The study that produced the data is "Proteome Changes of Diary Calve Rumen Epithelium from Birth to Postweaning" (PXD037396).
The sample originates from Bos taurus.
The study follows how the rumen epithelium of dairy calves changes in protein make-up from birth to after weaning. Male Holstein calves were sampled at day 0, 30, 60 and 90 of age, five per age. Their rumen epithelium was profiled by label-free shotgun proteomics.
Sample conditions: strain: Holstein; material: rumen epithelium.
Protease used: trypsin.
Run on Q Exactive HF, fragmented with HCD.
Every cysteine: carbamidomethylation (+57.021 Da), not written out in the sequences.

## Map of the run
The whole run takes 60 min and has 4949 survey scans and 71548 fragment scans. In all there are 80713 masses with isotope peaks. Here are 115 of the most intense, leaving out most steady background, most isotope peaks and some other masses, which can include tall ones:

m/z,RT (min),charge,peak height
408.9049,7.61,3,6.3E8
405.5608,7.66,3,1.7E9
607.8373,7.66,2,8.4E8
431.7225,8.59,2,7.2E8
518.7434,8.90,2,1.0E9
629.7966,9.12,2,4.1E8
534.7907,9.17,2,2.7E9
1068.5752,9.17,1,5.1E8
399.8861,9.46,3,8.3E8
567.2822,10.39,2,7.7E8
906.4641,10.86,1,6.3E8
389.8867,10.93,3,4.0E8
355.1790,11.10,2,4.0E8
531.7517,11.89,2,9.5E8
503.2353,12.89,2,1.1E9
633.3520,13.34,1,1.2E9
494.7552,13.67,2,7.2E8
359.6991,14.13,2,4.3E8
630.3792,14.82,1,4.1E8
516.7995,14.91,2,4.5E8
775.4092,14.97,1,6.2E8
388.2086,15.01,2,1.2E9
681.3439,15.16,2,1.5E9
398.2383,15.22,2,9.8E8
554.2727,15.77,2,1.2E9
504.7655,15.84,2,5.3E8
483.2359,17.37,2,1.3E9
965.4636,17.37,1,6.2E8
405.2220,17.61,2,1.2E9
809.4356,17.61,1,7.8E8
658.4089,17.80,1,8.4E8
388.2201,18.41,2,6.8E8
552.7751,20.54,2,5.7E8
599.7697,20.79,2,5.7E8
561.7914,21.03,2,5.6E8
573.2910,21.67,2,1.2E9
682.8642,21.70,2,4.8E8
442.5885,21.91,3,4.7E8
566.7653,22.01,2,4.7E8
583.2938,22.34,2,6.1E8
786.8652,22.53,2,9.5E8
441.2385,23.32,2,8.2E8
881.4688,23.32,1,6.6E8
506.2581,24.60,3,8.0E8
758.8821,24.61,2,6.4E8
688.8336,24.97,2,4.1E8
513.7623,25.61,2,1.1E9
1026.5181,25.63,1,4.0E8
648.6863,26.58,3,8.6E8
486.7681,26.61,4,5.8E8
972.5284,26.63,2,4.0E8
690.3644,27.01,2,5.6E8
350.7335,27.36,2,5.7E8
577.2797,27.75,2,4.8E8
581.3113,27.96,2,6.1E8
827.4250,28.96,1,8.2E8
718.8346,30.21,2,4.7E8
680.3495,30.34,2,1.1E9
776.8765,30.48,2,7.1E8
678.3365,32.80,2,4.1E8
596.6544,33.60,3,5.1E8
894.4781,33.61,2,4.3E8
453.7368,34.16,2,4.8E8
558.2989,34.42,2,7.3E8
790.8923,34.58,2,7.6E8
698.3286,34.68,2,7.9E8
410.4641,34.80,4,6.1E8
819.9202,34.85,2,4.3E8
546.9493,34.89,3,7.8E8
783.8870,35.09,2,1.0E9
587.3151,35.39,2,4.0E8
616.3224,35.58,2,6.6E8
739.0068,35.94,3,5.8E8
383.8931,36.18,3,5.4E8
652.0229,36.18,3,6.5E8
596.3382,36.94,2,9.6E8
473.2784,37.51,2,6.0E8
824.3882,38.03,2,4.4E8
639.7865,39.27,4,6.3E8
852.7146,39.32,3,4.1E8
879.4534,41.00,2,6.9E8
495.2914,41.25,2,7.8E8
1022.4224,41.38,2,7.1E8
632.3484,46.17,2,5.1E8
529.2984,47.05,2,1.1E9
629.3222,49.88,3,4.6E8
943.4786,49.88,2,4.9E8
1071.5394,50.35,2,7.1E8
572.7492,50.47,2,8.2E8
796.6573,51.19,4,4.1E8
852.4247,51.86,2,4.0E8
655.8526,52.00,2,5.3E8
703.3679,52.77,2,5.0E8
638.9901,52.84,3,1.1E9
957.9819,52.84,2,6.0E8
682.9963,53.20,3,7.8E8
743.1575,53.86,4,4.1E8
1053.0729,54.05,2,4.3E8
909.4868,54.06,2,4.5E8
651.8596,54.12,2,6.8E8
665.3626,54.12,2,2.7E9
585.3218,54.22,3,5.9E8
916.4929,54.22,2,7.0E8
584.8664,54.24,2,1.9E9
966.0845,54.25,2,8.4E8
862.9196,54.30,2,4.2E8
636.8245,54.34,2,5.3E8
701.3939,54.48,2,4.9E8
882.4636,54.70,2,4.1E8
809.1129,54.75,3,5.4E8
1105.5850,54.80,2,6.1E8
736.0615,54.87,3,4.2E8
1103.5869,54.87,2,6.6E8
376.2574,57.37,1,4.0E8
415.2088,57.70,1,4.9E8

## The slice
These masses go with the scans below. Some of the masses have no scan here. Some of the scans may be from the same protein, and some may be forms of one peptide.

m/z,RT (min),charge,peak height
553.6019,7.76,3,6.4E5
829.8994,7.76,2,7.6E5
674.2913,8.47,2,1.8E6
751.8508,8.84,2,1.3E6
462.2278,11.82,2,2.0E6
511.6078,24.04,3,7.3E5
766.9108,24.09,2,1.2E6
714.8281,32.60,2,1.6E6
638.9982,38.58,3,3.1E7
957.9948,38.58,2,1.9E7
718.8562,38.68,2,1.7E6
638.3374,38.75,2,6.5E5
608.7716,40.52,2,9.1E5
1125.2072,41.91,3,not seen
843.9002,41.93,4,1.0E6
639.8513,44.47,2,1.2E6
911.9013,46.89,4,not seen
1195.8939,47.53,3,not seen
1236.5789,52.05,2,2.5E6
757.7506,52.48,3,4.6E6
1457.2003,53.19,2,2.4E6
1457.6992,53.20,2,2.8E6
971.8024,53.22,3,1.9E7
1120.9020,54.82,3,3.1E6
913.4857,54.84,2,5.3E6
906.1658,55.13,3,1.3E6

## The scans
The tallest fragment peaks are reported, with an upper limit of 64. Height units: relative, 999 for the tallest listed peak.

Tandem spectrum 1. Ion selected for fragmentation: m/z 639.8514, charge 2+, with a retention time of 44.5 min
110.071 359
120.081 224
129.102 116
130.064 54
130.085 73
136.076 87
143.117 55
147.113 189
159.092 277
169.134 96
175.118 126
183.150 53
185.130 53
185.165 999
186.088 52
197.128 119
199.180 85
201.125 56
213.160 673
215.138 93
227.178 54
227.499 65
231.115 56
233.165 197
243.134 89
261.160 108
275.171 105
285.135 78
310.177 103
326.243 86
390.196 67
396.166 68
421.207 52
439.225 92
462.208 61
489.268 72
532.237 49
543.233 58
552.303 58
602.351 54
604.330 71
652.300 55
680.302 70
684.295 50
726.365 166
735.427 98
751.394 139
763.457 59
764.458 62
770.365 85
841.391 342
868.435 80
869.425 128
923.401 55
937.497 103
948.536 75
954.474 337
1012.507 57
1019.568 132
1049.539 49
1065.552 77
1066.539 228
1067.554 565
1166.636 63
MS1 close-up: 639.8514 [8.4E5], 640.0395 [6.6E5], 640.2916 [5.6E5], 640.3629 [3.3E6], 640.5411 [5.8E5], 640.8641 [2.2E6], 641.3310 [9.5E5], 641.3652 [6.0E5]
What each peak is: 147.11 = y1 +K, 604.33 = y5, 751.39 = y6 +F, 937.50 = y8 +SV, 1066.54 = y9 +E, 213.16 = b2 +VL, 129.10 = y1-H2O, 130.09 = y1-NH3, 185.17 = a2, 421.21 = internal SVFS, 120.08 = immonium F
Top candidate: VLESVFSQIEK
Confidence: confident

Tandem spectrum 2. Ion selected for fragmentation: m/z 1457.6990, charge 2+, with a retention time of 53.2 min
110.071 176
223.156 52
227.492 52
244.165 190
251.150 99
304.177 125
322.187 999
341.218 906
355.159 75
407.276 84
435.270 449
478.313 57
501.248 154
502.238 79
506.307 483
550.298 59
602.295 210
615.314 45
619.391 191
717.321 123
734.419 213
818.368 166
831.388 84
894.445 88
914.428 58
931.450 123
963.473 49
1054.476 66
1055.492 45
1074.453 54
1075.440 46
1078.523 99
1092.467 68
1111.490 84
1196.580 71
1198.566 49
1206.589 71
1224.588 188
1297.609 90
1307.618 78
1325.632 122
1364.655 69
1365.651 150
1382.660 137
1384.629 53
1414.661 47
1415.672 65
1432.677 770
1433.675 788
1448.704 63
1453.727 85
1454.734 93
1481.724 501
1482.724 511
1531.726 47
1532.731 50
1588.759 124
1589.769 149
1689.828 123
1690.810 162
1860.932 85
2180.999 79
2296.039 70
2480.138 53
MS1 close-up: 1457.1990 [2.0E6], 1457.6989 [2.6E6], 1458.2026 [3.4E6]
What each peak is: 244.17 = y2 +PK, 341.22 = y3 +P, 501.25 = y4 +C, 602.30 = y5 +T, 717.32 = y6 +D, 818.37 = y7 +T, 931.45 = y8 +L, 1078.52 = y9 +F, 1206.59 = y10 +Q, 1432.68 = y12 +PE, 1531.73 = y13 +V, 1588.76 = y14 +G, 1689.83 = y15 +T, 322.19 = b3 +AIH, 435.27 = b4 +I, 506.31 = b5 +A, 619.39 = b6 +L, 734.42 = b7 +D, 894.45 = b8 +C, 1054.48 = b9 +C, 1111.49 = b10 +G, 1224.59 = b11 +L, 1325.63 = b12 +T, 1382.66 = b13 +G, 1481.72 = b14 +V, 914.43 = y8-NH3, 1414.66 = y12-H2O, 304.18 = b3-H2O, 1307.62 = b12-H2O, 1364.66 = b13-H2O, 1198.57 = b22-NH3++, 407.28 = a4, 478.31 = a5, 1453.73 = a14, 223.16 = internal IH-CO, 251.15 = internal IH, 355.16 = internal PEQ, 615.31 = internal PEQFL, 110.07 = immonium H, 1365.65 = b13-H2O isotope, 1415.67 = y12-H2O isotope, 1433.68 = y12 isotope, 1454.73 = a14 isotope, 1482.72 = b14 isotope, 1532.73 = y13 isotope, 1589.77 = y14 isotope
Top candidate: AIHIALDCCGLTGVPEQFLTDTCPPK at M+1
Confidence: probable

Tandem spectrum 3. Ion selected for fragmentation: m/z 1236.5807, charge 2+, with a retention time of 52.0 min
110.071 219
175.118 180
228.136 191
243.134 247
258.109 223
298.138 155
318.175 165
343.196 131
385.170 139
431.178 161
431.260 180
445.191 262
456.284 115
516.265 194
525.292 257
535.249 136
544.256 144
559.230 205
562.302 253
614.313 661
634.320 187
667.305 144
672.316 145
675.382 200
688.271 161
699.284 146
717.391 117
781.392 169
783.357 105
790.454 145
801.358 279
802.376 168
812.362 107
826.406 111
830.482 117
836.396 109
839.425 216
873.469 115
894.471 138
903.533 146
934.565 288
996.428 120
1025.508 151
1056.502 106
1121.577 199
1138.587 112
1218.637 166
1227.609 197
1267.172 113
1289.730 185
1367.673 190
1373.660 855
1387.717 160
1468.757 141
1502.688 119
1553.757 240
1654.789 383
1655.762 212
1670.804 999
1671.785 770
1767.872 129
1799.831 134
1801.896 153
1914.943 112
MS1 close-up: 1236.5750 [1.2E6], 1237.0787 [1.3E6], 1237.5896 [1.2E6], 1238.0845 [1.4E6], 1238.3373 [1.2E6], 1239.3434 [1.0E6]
What each peak is: 175.12 = y1 +R, 525.29 = y4 +HVN, 826.41 = y7 +SVD, 1025.51 = y9 +QA, 1138.59 = y10 +I, 1367.67 = y12 +ND, 1553.76 = y13 +W, 1654.79 = y14 +T, 1767.87 = y15 +I, 1914.94 = y16 +F, 1121.58 = y10-NH3, 688.27 = b6-NH3, 110.07 = immonium H
Top candidate: AENNEFITWNDIQASVDHVNR
Confidence: confident
Probable co-eluting peptide: IESDVQEPAEPEEDLDIMLGNK, charge 2, m/z 1236.08; its peaks: 243.13 = b2, 318.18 = y3, 431.26 = y4, 445.19 = b4, 544.26 = b5, 562.30 = y5, 672.32 = b6, 675.38 = y6, 801.36 = b7, 1373.66 = y12, 1799.83 = y16

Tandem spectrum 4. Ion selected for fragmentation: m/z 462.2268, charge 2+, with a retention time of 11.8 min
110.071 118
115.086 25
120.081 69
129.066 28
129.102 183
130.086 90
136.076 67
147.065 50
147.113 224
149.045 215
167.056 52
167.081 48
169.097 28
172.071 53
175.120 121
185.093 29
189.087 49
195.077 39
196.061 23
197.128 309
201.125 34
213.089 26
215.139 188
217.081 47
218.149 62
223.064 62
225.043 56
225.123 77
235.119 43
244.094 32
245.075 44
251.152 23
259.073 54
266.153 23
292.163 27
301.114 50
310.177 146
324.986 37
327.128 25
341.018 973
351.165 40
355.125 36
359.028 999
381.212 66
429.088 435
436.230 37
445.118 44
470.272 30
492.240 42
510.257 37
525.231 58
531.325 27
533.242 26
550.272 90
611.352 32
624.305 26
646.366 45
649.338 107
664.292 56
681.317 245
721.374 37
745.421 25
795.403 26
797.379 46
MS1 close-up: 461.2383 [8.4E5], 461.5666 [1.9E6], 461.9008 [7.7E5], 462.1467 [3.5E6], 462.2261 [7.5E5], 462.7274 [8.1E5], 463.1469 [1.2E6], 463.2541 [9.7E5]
What each peak is: 147.11 = y1 +K, 310.18 = y2 +Y, 381.21 = y3 +A, 510.26 = y4 +E, 624.31 = y5 +N, 681.32 = y6 +G, 129.10 = y1-H2O, 130.09 = y1-NH3, 292.16 = y2-H2O, 492.24 = y4-H2O, 664.29 = y6-NH3, 225.12 = b2-H2O, 525.23 = b5-H2O, 215.14 = a2, 301.11 = internal GNE, 136.08 = immonium Y
Top candidate: ELGNEAYK
Confidence: confident

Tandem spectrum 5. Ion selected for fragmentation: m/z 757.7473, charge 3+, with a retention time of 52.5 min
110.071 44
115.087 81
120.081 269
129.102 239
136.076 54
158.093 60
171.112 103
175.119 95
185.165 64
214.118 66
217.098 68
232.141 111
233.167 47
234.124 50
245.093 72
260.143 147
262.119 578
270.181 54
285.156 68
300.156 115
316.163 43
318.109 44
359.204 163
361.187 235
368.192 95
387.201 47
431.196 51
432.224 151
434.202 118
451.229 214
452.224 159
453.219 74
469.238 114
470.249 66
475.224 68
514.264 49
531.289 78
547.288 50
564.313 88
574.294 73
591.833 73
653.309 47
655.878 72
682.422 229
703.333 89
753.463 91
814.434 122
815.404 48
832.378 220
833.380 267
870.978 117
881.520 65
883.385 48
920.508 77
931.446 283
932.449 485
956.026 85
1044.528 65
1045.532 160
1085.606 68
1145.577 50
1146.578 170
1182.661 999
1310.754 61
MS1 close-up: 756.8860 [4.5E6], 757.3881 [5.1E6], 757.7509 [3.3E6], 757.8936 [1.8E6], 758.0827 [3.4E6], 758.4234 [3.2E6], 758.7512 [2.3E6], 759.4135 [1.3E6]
What each peak is: 175.12 = y1 +R, 359.20 = y3 +PS, 682.42 = y6 +PII, 753.46 = y7 +A, 881.52 = y8 +Q, 1085.61 = y10 +GF, 1182.66 = y11 +P, 591.83 = y11++, 1310.75 = y12 +K, 655.88 = y12++, 814.43 = y15++ +GEM, 870.98 = y16++ +I, 920.51 = y17++ +V, 956.03 = y18++ +A, 262.12 = b2 +FN, 361.19 = b3 +V, 432.22 = b4 +A, 531.29 = b5 +V, 158.09 = y1-NH3, 245.09 = b2-NH3, 514.26 = b5-NH3, 234.12 = a2, 171.11 = internal VA, 214.12 = internal NV, 260.14 = internal MK, 270.18 = internal VAV, 285.16 = internal NVA, 300.16 = internal IGE, 318.11 = internal GEM, 431.20 = internal IGEM, 120.08 = immonium F
Top candidate: FNVAVIGEMKPGFQAPIIPSR
Confidence: confident

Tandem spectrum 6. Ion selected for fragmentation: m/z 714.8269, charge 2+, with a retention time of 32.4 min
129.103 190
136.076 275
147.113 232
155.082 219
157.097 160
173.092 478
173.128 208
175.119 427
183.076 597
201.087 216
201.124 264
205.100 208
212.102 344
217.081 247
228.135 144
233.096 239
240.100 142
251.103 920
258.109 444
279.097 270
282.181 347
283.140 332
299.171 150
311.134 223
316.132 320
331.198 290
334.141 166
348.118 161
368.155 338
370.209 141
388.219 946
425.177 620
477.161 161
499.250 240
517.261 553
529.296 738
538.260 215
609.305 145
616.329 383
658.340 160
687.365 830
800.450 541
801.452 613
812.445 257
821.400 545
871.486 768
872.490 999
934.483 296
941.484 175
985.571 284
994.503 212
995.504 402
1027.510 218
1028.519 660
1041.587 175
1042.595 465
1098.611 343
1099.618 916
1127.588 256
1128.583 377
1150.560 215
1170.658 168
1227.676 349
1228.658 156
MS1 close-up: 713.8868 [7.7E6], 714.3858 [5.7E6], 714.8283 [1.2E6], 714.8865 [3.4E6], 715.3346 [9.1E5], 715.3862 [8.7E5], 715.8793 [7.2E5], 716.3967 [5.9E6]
What each peak is: 147.11 = y1 +K, 529.30 = y5, 658.34 = y6 +E, 821.40 = y7 +Y, 934.48 = y8 +I, 1150.56 = y10 +SE, 279.10 = b2 +DY, 129.10 = y1-H2O, 348.12 = b3-H2O, 477.16 = b4-H2O, 251.10 = a2, 136.08 = immonium Y
Top candidate: DYSEIYEPEGVK
Confidence: confident
Probable co-eluting peptide: EAGAGGLAIAVEGPSK, charge 2, m/z 713.88; its peaks: 201.09 = b2, 258.11 = b3, 331.20 = y3, 388.22 = y4, 517.26 = y5, 616.33 = y6, 687.37 = y7, 800.45 = y8, 871.49 = y9, 1041.59 = y11, 1098.61 = y12

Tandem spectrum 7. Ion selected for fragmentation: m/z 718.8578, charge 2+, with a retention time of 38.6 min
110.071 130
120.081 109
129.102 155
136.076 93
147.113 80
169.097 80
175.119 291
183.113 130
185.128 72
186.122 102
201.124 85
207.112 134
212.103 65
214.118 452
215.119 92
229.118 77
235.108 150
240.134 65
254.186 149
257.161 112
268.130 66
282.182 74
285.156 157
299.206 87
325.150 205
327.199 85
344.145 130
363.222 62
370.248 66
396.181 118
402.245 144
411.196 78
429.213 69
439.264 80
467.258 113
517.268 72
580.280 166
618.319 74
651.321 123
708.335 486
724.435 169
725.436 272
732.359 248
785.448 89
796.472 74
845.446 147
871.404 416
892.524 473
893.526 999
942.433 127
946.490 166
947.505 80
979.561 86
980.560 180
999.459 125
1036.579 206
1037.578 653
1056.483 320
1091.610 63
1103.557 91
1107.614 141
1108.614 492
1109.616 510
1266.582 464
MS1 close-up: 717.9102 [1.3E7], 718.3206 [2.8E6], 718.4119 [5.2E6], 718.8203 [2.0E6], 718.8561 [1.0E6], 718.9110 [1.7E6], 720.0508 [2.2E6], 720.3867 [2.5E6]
What each peak is: 175.12 = y1 +R, 402.25 = y4 +GGL, 517.27 = y5 +N[+0.9840], 618.32 = y6 +T, 732.36 = y7 +N, 845.45 = y8 +I, 946.49 = y9 +T, 229.12 = b2 +LD, 344.15 = b3 +D, 201.12 = a2, 120.08 = immonium F
Top candidate: LDDFTINTN[+0.9840]GGLR
Confidence: probable

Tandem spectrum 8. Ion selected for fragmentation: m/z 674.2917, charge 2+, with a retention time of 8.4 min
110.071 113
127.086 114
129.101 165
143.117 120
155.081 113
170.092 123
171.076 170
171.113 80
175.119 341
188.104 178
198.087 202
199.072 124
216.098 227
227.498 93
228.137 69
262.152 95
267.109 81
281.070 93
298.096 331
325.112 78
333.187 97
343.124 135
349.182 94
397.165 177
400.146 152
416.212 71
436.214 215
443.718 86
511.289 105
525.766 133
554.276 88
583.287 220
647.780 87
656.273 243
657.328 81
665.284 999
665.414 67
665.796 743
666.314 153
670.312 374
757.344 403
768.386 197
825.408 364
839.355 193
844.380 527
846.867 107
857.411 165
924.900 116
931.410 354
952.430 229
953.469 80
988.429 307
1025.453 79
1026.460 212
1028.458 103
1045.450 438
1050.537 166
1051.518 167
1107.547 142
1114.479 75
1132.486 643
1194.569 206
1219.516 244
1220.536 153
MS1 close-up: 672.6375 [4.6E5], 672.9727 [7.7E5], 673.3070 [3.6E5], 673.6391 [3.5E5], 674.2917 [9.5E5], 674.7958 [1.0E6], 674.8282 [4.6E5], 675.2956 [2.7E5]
What each peak is: 175.12 = y1 +R, 262.15 = y2 +S, 349.18 = y3 +S, 436.21 = y4 +S, 583.29 = y5 +F, 670.31 = y6 +S, 757.34 = y7 +S, 844.38 = y8 +S, 931.41 = y9 +S, 988.43 = y10 +G, 1045.45 = y11 +G, 1132.49 = y12 +S, 1219.52 = y13 +S, 216.10 = b2 +QS, 1114.48 = y12-H2O, 198.09 = b2-H2O, 199.07 = b2-NH3, 343.12 = b4-NH3, 400.15 = b5-NH3, 188.10 = a2, 665.28 = parent-H2O++
Top candidate: QSSGGSSSSFSSSR
Confidence: confident

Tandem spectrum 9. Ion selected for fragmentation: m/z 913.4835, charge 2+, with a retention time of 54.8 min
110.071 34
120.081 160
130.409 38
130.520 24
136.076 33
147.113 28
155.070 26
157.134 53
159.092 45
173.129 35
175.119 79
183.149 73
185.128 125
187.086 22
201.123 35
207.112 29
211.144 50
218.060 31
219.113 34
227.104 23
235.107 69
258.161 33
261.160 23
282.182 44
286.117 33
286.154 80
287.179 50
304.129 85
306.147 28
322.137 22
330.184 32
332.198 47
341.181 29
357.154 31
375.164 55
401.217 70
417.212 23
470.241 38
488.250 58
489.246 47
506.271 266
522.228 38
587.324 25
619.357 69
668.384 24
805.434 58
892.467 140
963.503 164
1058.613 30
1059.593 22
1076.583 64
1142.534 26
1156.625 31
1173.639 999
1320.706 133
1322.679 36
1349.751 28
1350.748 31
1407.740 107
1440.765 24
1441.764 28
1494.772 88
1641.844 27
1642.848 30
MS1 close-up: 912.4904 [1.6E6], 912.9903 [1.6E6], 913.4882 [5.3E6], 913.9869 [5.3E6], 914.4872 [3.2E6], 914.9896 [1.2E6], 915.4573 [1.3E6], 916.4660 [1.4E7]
What each peak is: 175.12 = y1 +R, 619.36 = y5, 805.43 = y6 +W, 892.47 = y7 +S, 963.50 = y8 +A, 1076.58 = y9 +I, 1173.64 = y10 +P, 587.32 = y10++, 1407.74 = y12 +SF, 1494.77 = y13 +S, 1641.84 = y14 +F, 185.13 = b2 +IA, 332.20 = b3 +F, 1320.71 = b12, 489.25 = y4-NH3, 401.22 = b4-H2O, 488.25 = b5-H2O, 157.13 = a2, 183.15 = internal PI-CO, 207.11 = internal FS-CO, 211.14 = internal PI, 219.11 = internal AF, 235.11 = internal FS, 282.18 = internal PIA, 304.13 = internal FSS-H2O, 306.15 = internal AFS, 322.14 = internal FSS, 120.08 = immonium F, 136.08 = immonium Y, 159.09 = immonium W, 1642.85 = y14 isotope
Top candidate: IAFSSFPIASWLPAYR
Confidence: confident

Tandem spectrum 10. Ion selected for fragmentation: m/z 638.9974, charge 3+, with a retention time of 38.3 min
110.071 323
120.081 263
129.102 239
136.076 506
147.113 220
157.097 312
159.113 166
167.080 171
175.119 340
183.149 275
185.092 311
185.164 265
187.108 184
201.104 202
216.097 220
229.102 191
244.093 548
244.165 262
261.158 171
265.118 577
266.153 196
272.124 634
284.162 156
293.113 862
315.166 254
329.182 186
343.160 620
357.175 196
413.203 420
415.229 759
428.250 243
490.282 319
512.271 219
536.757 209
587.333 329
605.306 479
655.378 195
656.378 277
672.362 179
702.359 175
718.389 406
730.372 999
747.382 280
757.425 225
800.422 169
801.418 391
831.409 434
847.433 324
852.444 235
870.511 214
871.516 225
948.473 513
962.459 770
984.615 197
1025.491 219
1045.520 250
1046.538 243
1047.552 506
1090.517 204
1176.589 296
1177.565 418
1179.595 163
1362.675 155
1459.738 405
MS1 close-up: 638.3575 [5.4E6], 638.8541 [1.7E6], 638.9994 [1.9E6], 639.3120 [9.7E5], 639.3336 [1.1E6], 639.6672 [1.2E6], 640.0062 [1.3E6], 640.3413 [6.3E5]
What each peak is: 147.11 = y1 +K, 261.16 = y2 +N, 415.23 = y4 +PG, 672.36 = y6 +KE, 801.42 = y7 +E, 948.47 = y8 +F, 1047.55 = y9 +V, 1176.59 = y10 +E, 1362.68 = y12 +SV, 1459.74 = y13 +P, 730.37 = y13++, 157.10 = b2 +VG, 272.12 = b3 +D, 343.16 = b4 +A, 129.10 = a2, 244.09 = internal GDA, 284.16 = internal PSV, 357.18 = internal GDAI, 413.20 = internal PSVE, 512.27 = internal PSVEV, 120.08 = immonium F
Top candidate: VGDAIPSVEVFEKEPGNK
Confidence: confident
Probable co-eluting peptide: VSQDELDAMIR, charge 2, m/z 638.82; its peaks: 175.12 = y1, 187.11 = b2, 315.17 = b3, 490.28 = y4, 605.31 = y5, 718.39 = y6, 847.43 = y7, 962.46 = y8, 1090.52 = y9

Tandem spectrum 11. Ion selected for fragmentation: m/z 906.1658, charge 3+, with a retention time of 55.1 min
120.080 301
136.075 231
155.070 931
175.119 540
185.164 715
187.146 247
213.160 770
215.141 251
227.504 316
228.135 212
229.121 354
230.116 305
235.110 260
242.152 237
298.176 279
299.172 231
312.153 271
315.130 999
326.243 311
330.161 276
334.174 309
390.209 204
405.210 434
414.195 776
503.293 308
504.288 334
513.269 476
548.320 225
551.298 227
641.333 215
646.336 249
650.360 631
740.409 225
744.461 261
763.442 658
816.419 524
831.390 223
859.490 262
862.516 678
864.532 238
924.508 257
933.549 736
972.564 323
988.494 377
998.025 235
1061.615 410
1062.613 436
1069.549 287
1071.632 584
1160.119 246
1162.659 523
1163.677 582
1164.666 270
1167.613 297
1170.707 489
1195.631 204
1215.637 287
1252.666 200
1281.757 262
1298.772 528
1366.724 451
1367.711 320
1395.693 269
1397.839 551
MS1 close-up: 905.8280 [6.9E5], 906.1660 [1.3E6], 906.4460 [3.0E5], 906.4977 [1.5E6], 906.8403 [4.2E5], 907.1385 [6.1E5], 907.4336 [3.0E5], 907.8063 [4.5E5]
What each peak is: 175.12 = y1 +R, 816.42 = y6, 1167.61 = y9 +HTI, 998.03 = y17++, 1160.12 = y21++, 1195.63 = y22++ +A, 213.16 = b2 +LV, 326.24 = b3 +L, 185.16 = a2, 136.08 = immonium Y
Top candidate: LVLAGGPLGIMQAVLDHTIPYLHMR at M+1
Confidence: probable

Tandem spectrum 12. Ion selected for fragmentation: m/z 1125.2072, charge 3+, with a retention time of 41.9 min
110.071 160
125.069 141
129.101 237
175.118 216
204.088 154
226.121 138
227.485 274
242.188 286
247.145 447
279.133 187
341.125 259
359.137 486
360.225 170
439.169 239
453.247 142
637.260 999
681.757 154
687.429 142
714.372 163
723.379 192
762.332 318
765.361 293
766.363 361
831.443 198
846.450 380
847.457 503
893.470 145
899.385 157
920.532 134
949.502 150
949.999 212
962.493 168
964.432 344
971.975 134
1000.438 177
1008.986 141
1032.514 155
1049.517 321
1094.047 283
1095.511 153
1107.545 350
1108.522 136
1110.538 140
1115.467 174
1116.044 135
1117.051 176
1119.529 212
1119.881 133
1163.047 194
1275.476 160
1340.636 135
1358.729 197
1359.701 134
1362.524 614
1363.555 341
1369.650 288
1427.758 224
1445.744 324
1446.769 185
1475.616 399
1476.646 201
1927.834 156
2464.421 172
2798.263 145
What each peak is: 175.12 = y1 +R, 762.33 = y6, 899.39 = y7 +H, 1000.44 = y8 +T, 1115.47 = y9 +D, 1275.48 = y10 +C, 1362.52 = y11 +S, 681.76 = y11++, 1475.62 = y12 +L, 1927.83 = y16, 964.43 = y16++, 831.44 = b8, 962.49 = b9 +M, 1049.52 = b10 +S, 1358.73 = b13 +PVL, 1445.74 = b14 +S, 723.38 = b14++, 949.50 = b18++, 1427.76 = b14-H2O, 714.37 = b14-H2O++, 453.25 = internal PQNL, 110.07 = immonium H, 950.00 = b18++ isotope
Top candidate: VSIHSLGHMSPVLSPQNLLSCDTHNQQGCR at M+1
Confidence: probable

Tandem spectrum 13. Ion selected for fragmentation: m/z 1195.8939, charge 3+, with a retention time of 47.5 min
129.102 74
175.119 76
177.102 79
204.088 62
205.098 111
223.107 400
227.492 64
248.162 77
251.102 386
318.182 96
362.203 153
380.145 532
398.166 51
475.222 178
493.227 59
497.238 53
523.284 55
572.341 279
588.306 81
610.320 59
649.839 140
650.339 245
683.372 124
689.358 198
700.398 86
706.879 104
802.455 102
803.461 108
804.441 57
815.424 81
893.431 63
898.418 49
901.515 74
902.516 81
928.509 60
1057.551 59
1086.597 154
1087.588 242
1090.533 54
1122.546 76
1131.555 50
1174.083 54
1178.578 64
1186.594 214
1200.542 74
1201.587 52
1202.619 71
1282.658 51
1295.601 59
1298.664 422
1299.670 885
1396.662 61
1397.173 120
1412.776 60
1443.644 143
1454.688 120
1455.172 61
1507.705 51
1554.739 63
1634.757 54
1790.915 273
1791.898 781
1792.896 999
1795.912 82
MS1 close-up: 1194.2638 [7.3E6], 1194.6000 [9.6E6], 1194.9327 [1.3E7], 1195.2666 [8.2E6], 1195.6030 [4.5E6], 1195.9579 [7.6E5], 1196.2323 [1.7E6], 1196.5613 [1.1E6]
What each peak is: 248.16 = y2 +TK, 362.20 = y3 +N, 572.34 = y5 +PI, 700.40 = y6 +Q, 815.42 = y7 +D, 928.51 = y8 +L, 1057.55 = y9 +E, 1186.59 = y10 +E, 1299.67 = y11 +I, 650.34 = y11++, 1397.17 = y24++, 1454.69 = y25++ +D, 1554.74 = y27++ +TV, 1634.76 = y28++ +C, 205.10 = b2 +GF, 318.18 = b3 +I, 1200.54 = b21++, 1443.64 = b25++, 129.10 = y1-H2O, 683.37 = y6-NH3, 1282.66 = y11-NH3, 177.10 = a2
Top candidate: GFICTVDGFKDSDEELDN[+0.9840]DKIEELDQPINTK
Confidence: possible
Also possible: GFICTVDGFKDSDEELDNDKIEELDQPINTK at M+1, unlikely
Deamidation and a 13C precursor both add about 1 Da.

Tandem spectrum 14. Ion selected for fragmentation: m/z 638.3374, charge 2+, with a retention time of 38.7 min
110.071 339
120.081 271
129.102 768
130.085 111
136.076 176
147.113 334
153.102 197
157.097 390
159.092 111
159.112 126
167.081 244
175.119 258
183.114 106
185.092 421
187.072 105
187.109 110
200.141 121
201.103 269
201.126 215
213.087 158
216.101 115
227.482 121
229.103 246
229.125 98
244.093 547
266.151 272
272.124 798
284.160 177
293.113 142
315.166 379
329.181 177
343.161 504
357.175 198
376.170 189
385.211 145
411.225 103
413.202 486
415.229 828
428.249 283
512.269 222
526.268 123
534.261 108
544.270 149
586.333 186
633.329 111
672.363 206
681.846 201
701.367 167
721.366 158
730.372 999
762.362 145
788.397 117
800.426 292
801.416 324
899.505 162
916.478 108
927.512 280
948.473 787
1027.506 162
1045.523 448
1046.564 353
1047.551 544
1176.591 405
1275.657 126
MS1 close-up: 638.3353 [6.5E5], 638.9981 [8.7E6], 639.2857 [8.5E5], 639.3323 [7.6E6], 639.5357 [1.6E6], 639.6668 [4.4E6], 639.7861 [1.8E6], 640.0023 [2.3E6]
Against scan 10, this peptide measures about 639.31 Da lighter. The peaks in common include that scan's y1, y4, y6, y7, y8, y9 and y10.
What each peak is: 147.11 = y1 +K, 415.23 = y4 +PGN, 544.27 = y5 +E, 672.36 = y6 +K, 801.42 = y7 +E, 948.47 = y8 +F, 1047.55 = y9 +V, 1176.59 = y10 +E, 129.10 = y1-H2O, 130.09 = y1-NH3, 526.27 = y5-H2O, 201.13 = a2, 1275.66 = parent, 120.08 = immonium F
Top candidate: VEVFEKEPGNK
Confidence: confident

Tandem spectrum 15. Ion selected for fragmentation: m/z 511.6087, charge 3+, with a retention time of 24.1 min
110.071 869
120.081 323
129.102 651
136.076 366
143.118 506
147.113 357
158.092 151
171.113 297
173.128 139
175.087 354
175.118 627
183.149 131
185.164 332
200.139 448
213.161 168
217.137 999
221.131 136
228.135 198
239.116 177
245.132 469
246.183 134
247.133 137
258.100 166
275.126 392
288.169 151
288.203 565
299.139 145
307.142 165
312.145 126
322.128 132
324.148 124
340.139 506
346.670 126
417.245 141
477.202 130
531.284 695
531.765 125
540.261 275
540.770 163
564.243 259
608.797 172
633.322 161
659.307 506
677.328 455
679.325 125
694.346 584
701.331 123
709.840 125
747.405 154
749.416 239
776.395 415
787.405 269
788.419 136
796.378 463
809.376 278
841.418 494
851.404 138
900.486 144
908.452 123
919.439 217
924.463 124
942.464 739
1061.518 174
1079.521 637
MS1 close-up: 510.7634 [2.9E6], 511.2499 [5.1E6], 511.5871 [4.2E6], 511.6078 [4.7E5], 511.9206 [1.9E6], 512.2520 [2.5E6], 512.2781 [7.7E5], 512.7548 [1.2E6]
What each peak is: 175.12 = y1 +R, 659.31 = y6, 787.41 = y7 +K, 900.49 = y8 +I, 171.11 = b2 +AV, 633.32 = b6, 158.09 = y1-NH3, 143.12 = a2, 136.08 = immonium Y
Top candidate: AVEYGLIKPSQDGR
Confidence: probable

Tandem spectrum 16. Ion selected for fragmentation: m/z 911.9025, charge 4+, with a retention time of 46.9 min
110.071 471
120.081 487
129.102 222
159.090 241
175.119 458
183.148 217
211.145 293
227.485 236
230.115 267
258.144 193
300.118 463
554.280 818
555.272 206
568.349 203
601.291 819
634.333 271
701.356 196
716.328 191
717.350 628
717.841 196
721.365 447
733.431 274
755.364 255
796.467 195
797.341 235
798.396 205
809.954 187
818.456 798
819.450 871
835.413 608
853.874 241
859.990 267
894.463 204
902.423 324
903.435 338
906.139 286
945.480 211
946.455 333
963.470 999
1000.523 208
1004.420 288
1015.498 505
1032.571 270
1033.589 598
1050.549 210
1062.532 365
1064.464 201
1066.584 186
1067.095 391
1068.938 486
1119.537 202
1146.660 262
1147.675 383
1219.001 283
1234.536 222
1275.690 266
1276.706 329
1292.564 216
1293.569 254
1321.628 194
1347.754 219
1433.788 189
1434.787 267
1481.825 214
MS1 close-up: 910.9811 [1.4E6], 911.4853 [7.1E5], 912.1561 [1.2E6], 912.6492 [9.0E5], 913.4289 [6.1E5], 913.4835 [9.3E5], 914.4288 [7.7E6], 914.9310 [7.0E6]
What each peak is: 175.12 = y1 +R, 634.33 = y5, 721.37 = y6 +S, 835.41 = y7 +N, 963.47 = y8 +Q, 1062.53 = y9 +V, 1234.54 = b10, 853.87 = b15++, 1004.42 = b17++ +WD, 1068.94 = b18++ +E, 946.46 = y8-NH3, 300.12 = internal PSD, 110.07 = immonium H, 120.08 = immonium F, 159.09 = immonium W
Top candidate: GGYHYYHNLETQEGGWDEPSDFVQNSMQLSR
Confidence: probable

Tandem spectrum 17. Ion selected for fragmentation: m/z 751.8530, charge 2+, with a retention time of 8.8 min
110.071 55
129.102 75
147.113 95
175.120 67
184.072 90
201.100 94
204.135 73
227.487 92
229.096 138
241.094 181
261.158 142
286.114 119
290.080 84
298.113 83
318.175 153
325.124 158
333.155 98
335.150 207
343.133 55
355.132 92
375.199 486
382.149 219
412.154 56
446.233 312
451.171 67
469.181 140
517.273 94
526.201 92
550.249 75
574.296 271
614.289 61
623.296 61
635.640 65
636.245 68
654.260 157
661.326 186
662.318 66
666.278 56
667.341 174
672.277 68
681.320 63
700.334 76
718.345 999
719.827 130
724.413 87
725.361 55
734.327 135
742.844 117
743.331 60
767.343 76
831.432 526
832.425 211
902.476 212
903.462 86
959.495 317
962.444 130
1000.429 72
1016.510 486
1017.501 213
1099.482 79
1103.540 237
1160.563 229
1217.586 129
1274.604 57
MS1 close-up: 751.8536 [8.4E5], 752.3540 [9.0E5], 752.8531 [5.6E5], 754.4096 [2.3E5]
What each peak is: 147.11 = y1 +K, 204.14 = y2 +G, 261.16 = y3 +G, 318.18 = y4 +G, 375.20 = y5 +G, 446.23 = y6 +A, 517.27 = y7 +A, 574.30 = y8 +G, 661.33 = y9 +S, 718.35 = y10 +G, 831.43 = y11 +L, 902.48 = y12 +A, 959.50 = y13 +G, 1016.51 = y14 +G, 1103.54 = y15 +S, 1160.56 = y16 +G, 1217.59 = y17 +G, 1274.60 = y18 +G, 229.10 = b4, 286.11 = b5 +G, 343.13 = b6 +G, 672.28 = b11, 129.10 = y1-H2O, 700.33 = y10-H2O, 325.12 = b6-H2O, 382.15 = b7-H2O, 469.18 = b8-H2O, 526.20 = b9-H2O, 654.26 = b11-H2O, 767.34 = b12-H2O, 201.10 = a4, 742.84 = parent-H2O++, 743.33 = parent-NH3++
Top candidate: GGGGGGGSGGALGSGAAGGGGK
Confidence: confident

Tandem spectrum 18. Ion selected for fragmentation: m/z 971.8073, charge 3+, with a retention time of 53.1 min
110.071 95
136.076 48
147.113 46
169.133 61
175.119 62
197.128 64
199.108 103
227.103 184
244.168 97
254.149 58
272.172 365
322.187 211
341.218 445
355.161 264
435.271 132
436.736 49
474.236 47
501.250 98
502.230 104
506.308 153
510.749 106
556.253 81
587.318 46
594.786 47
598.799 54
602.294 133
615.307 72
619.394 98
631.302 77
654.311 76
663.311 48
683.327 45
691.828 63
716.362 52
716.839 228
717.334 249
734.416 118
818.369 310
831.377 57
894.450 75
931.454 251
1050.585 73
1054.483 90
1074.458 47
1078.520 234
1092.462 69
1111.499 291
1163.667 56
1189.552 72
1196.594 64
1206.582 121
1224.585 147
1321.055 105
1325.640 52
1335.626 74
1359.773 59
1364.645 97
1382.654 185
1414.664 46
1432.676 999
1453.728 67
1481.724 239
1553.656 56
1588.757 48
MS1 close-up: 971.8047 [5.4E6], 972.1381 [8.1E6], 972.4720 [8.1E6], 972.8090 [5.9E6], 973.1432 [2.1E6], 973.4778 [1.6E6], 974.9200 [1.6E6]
What each peak is: 147.11 = y1 +K, 244.17 = y2 +P, 341.22 = y3 +P, 501.25 = y4 +C, 602.29 = y5 +T, 818.37 = y7 +TD, 931.45 = y8 +L, 1078.52 = y9 +F, 1206.58 = y10 +Q, 1335.63 = y11 +E, 1432.68 = y12 +P, 716.84 = y12++, 1588.76 = y14 +GV, 322.19 = b3 +AIH, 435.27 = b4 +I, 506.31 = b5 +A, 619.39 = b6 +L, 734.42 = b7 +D, 894.45 = b8 +C, 1054.48 = b9 +C, 1111.50 = b10 +G, 556.25 = b10++, 1224.59 = b11 +L, 1325.64 = b12 +T, 663.31 = b12++, 1382.65 = b13 +G, 691.83 = b13++, 1481.72 = b14 +V, 1189.55 = y10-NH3, 594.79 = y10-H2O++, 1414.66 = y12-H2O, 654.31 = b12-H2O++, 1364.65 = b13-H2O, 1196.59 = a11, 1453.73 = a14, 169.13 = internal VP-CO, 197.13 = internal VP, 199.11 = internal PE-CO, 227.10 = internal PE, 254.15 = internal GVP, 355.16 = internal PEQ, 502.23 = internal PEQF, 716.36 = internal PEQFLT, 110.07 = immonium H
Top candidate: AIHIALDCCGLTGVPEQFLTDTCPPK
Confidence: confident
Probable co-eluting peptide: KQDSTAPSSTSSSSSDPVLDFSISLAVAK, charge 3, m/z 971.48; its peaks: 631.30 = b6, 1050.59 = y10, 1163.67 = y11, 1553.66 = b16

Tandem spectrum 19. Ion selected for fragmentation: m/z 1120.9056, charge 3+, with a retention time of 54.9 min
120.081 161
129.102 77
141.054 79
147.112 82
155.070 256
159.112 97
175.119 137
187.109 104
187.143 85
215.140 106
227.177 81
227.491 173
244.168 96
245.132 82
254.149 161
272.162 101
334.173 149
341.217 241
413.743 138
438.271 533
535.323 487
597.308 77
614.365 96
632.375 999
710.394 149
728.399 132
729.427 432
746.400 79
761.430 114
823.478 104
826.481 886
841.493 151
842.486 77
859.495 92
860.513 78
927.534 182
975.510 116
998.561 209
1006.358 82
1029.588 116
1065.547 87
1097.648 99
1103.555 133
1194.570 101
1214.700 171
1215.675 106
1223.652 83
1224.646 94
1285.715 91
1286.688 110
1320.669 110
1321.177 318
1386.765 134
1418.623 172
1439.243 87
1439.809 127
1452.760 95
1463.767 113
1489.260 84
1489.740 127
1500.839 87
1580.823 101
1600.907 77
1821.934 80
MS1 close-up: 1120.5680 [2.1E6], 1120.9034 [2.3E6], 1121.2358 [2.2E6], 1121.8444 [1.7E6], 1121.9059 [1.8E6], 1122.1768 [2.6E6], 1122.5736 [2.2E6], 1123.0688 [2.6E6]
What each peak is: 147.11 = y1 +K, 244.17 = y2 +P, 341.22 = y3 +P, 438.27 = y4 +P, 535.32 = y5 +P, 632.38 = y6 +P, 729.43 = y7 +P, 826.48 = y8 +P, 413.74 = y8++, 927.53 = y9 +T, 998.56 = y10 +A, 1097.65 = y11 +V, 1194.57 = y23++, 245.13 = b2 +IM, 746.40 = b7, 859.50 = b8 +L, 1029.59 = b10 +LG, 1500.84 = b15, 129.10 = y1-H2O, 728.40 = b7-H2O, 841.49 = b8-H2O, 159.11 = internal SV-CO, 187.11 = internal SV, 187.14 = internal TL-CO, 215.14 = internal TL, 227.18 = internal LL, 254.15 = internal VAT-H2O, 272.16 = internal VAT
Top candidate: IMTTLSVLLGVDLGSMDEEEEVATPPPPPPPK at M+1
Confidence: confident

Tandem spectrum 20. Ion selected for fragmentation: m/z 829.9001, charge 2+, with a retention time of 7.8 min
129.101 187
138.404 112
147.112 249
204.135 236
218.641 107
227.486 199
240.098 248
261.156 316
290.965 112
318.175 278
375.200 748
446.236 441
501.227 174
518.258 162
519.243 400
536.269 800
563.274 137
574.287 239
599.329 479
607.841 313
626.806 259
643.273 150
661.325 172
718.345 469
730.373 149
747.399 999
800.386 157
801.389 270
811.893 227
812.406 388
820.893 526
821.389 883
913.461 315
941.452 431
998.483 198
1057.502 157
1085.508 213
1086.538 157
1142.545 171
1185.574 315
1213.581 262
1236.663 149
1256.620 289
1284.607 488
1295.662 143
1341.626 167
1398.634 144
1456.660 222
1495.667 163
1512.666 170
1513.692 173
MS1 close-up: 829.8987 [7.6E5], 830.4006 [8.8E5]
Compared with scan 17, this peptide measures about 156.09 Da heavier. Recurring here: that scan's y2, y3, y4, y5, y6, y8, y9 and y10.
What each peak is: 147.11 = y1 +K, 204.14 = y2 +G, 261.16 = y3 +G, 318.18 = y4 +G, 375.20 = y5 +G, 446.24 = y6 +A, 574.29 = y8 +GA, 661.33 = y9 +S, 718.35 = y10 +G, 941.45 = b13, 998.48 = b14 +G, 1085.51 = b15 +S, 1142.55 = b16 +G, 1213.58 = b17 +A, 1284.61 = b18 +A, 1341.63 = b19 +G, 1398.63 = b20 +G, 1512.67 = b22 +GG, 129.10 = y1-H2O, 1086.54 = y15-NH3, 1256.62 = y18-H2O, 1495.67 = b22-NH3, 913.46 = a13, 1185.57 = a17, 820.89 = parent-H2O++, 821.39 = parent-NH3++
Top candidate: RGGGGGGGSGGALGSGAAGGGGK
Confidence: probable

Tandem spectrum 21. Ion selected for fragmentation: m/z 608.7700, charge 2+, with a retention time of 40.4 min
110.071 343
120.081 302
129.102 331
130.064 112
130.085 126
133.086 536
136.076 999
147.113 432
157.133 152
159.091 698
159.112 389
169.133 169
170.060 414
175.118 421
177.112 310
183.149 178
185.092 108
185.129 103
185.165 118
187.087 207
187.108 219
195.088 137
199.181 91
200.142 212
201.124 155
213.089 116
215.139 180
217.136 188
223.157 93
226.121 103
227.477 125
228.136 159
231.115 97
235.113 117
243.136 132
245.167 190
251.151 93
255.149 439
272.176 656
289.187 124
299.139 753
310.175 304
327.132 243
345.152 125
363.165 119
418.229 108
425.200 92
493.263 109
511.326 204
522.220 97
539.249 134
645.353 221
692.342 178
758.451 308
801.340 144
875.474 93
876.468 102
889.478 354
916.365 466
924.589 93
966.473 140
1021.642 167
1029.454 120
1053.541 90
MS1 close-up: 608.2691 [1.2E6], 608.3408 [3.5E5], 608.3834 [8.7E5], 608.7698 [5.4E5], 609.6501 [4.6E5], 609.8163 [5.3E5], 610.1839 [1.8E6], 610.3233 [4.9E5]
What each peak is: no assignments
Top candidate: unassigned

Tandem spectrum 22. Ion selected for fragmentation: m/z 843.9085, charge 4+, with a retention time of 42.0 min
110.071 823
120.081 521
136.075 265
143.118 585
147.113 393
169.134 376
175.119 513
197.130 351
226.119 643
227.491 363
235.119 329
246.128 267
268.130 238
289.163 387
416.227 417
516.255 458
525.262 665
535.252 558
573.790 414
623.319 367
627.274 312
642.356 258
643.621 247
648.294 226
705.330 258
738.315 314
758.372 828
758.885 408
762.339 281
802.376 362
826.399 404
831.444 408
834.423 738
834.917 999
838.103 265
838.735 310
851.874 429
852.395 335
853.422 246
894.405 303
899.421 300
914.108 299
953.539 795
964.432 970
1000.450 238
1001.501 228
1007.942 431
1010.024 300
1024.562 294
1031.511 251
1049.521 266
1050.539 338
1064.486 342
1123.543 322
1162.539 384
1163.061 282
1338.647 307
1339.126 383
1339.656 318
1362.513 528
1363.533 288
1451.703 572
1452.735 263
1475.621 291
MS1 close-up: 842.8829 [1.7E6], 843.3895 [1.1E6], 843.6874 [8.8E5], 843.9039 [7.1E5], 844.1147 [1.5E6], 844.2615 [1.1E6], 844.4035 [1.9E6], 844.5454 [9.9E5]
What each peak is: 175.12 = y1 +R, 648.29 = y5, 762.34 = y6 +N, 1000.45 = y8 +TH, 1362.51 = y11 +SCD, 1475.62 = y12 +L, 738.32 = y12++, 851.87 = y14++ +NL, 964.43 = y16++ +PQ, 1007.94 = y17++ +S, 1064.49 = y18++ +L, 1162.54 = y20++ +PV, 831.44 = b8, 416.23 = b8++, 1049.52 = b10 +MS, 525.26 = b10++, 573.79 = b11++ +P, 623.32 = b12++ +V, 1031.51 = b10-H2O, 516.26 = b10-H2O++, 110.07 = immonium H
Top candidate: VSIHSLGHMSPVLSPQNLLSCDTHNQQGCR
Confidence: probable

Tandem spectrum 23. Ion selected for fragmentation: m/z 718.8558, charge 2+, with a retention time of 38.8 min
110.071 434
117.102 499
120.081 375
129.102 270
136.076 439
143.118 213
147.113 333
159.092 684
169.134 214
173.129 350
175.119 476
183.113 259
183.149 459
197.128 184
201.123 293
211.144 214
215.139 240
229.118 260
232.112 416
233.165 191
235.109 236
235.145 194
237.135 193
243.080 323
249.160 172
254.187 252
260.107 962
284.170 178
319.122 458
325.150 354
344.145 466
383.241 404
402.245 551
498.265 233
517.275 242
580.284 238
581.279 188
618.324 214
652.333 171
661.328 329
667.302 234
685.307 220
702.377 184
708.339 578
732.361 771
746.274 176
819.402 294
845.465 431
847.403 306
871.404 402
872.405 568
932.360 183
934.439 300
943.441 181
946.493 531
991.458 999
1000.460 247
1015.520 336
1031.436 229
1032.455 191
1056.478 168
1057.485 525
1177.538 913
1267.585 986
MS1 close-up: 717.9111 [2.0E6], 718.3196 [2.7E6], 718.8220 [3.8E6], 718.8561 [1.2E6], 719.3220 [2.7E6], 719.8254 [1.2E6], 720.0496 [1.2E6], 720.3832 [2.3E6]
Same precursor as scan 7 and at about the same time. Recurring here: scan 7's b2, b3, y1, y4, y5, y6, y7 and y9.
What each peak is: 175.12 = y1 +R, 402.25 = y4 +GGL, 517.28 = y5 +N[+0.9840], 618.32 = y6 +T, 732.36 = y7 +N, 946.49 = y9 +TI, 229.12 = b2 +LD, 344.15 = b3 +D, 201.12 = a2, 120.08 = immonium F
Top candidate: LDDFTINTN[+0.9840]GGLR
Confidence: confident

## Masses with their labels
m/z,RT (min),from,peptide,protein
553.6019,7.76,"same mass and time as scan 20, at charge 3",RGGGGGGGSGGALGSGAAGGGGK,COL17A1
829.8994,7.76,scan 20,RGGGGGGGSGGALGSGAAGGGGK,COL17A1
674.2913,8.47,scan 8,QSSGGSSSSFSSSR,DDX3X
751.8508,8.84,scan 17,GGGGGGGSGGALGSGAAGGGGK,COL17A1
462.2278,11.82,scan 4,ELGNEAYK,STIP1
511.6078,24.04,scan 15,AVEYGLIKPSQDGR,UNC45A
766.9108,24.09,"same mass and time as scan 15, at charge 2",AVEYGLIKPSQDGR,UNC45A
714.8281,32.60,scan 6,DYSEIYEPEGVK,SLC26A3
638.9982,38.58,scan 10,VGDAIPSVEVFEKEPGNK,PRDX5
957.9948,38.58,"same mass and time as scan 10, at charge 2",VGDAIPSVEVFEKEPGNK,PRDX5
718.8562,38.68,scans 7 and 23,LDDFTINTN[+0.9840]GGLR,SLC26A3
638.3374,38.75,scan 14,VEVFEKEPGNK,PRDX5
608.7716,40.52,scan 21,not assigned,-
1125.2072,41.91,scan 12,VSIHSLGHMSPVLSPQNLLSCDTHNQQGCR at M+1,TINAGL1
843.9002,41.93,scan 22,VSIHSLGHMSPVLSPQNLLSCDTHNQQGCR,TINAGL1
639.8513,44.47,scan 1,VLESVFSQIEK,SLC26A3
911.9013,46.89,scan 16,GGYHYYHNLETQEGGWDEPSDFVQNSMQLSR,IQGAP1
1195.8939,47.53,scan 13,GFICTVDGFKDSDEELDN[+0.9840]DKIEELDQPINTK (only a guess),"SLC26A3, if the peptide is right"
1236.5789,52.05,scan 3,AENNEFITWNDIQASVDHVNR,IQGAP1
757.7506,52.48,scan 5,FNVAVIGEMKPGFQAPIIPSR,SLC26A3
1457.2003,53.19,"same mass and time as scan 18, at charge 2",AIHIALDCCGLTGVPEQFLTDTCPPK,CD9
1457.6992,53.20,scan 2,AIHIALDCCGLTGVPEQFLTDTCPPK at M+1,CD9
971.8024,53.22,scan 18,AIHIALDCCGLTGVPEQFLTDTCPPK,CD9
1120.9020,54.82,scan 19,IMTTLSVLLGVDLGSMDEEEEVATPPPPPPPK at M+1,STIP1
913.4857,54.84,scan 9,IAFSSFPIASWLPAYR,SLC26A3
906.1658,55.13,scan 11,LVLAGGPLGIMQAVLDHTIPYLHMR at M+1,IVD

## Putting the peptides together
- Scans 1, 5, 6, 7, 9 and 23: 5 peptides of Solute carrier family 26 member 3 (SLC26A3, F1N207). These scans cover residues 53-68, 241-251, 308-328, 520-531 and 736-748 of its 760 residues. Scan 13 may belong here too.
- Scans 3 and 16: 2 peptides of Ras GTPase-activating-like protein IQGAP1 (IQGAP1, A0A3Q1MIB0). These scans cover residues 510-530 and 692-722 of its 1657 residues.
- Scans 4 and 19: 2 peptides of Stress-induced-phosphoprotein 1 (STIP1, Q3ZBZ8). These scans cover residues 175-206 and 230-237 of its 543 residues.
- Scans 10 and 14: 2 peptides of Peroxiredoxin-5, mitochondrial (PRDX5, Q9BGI1). These scans cover residues 63-80 of its 219 residues.
- Scans 17 and 20: 2 peptides of Collagen alpha-1(XVII) chain (COL17A1, A6QPB3). These scans cover residues 431-453 of its 1473 residues.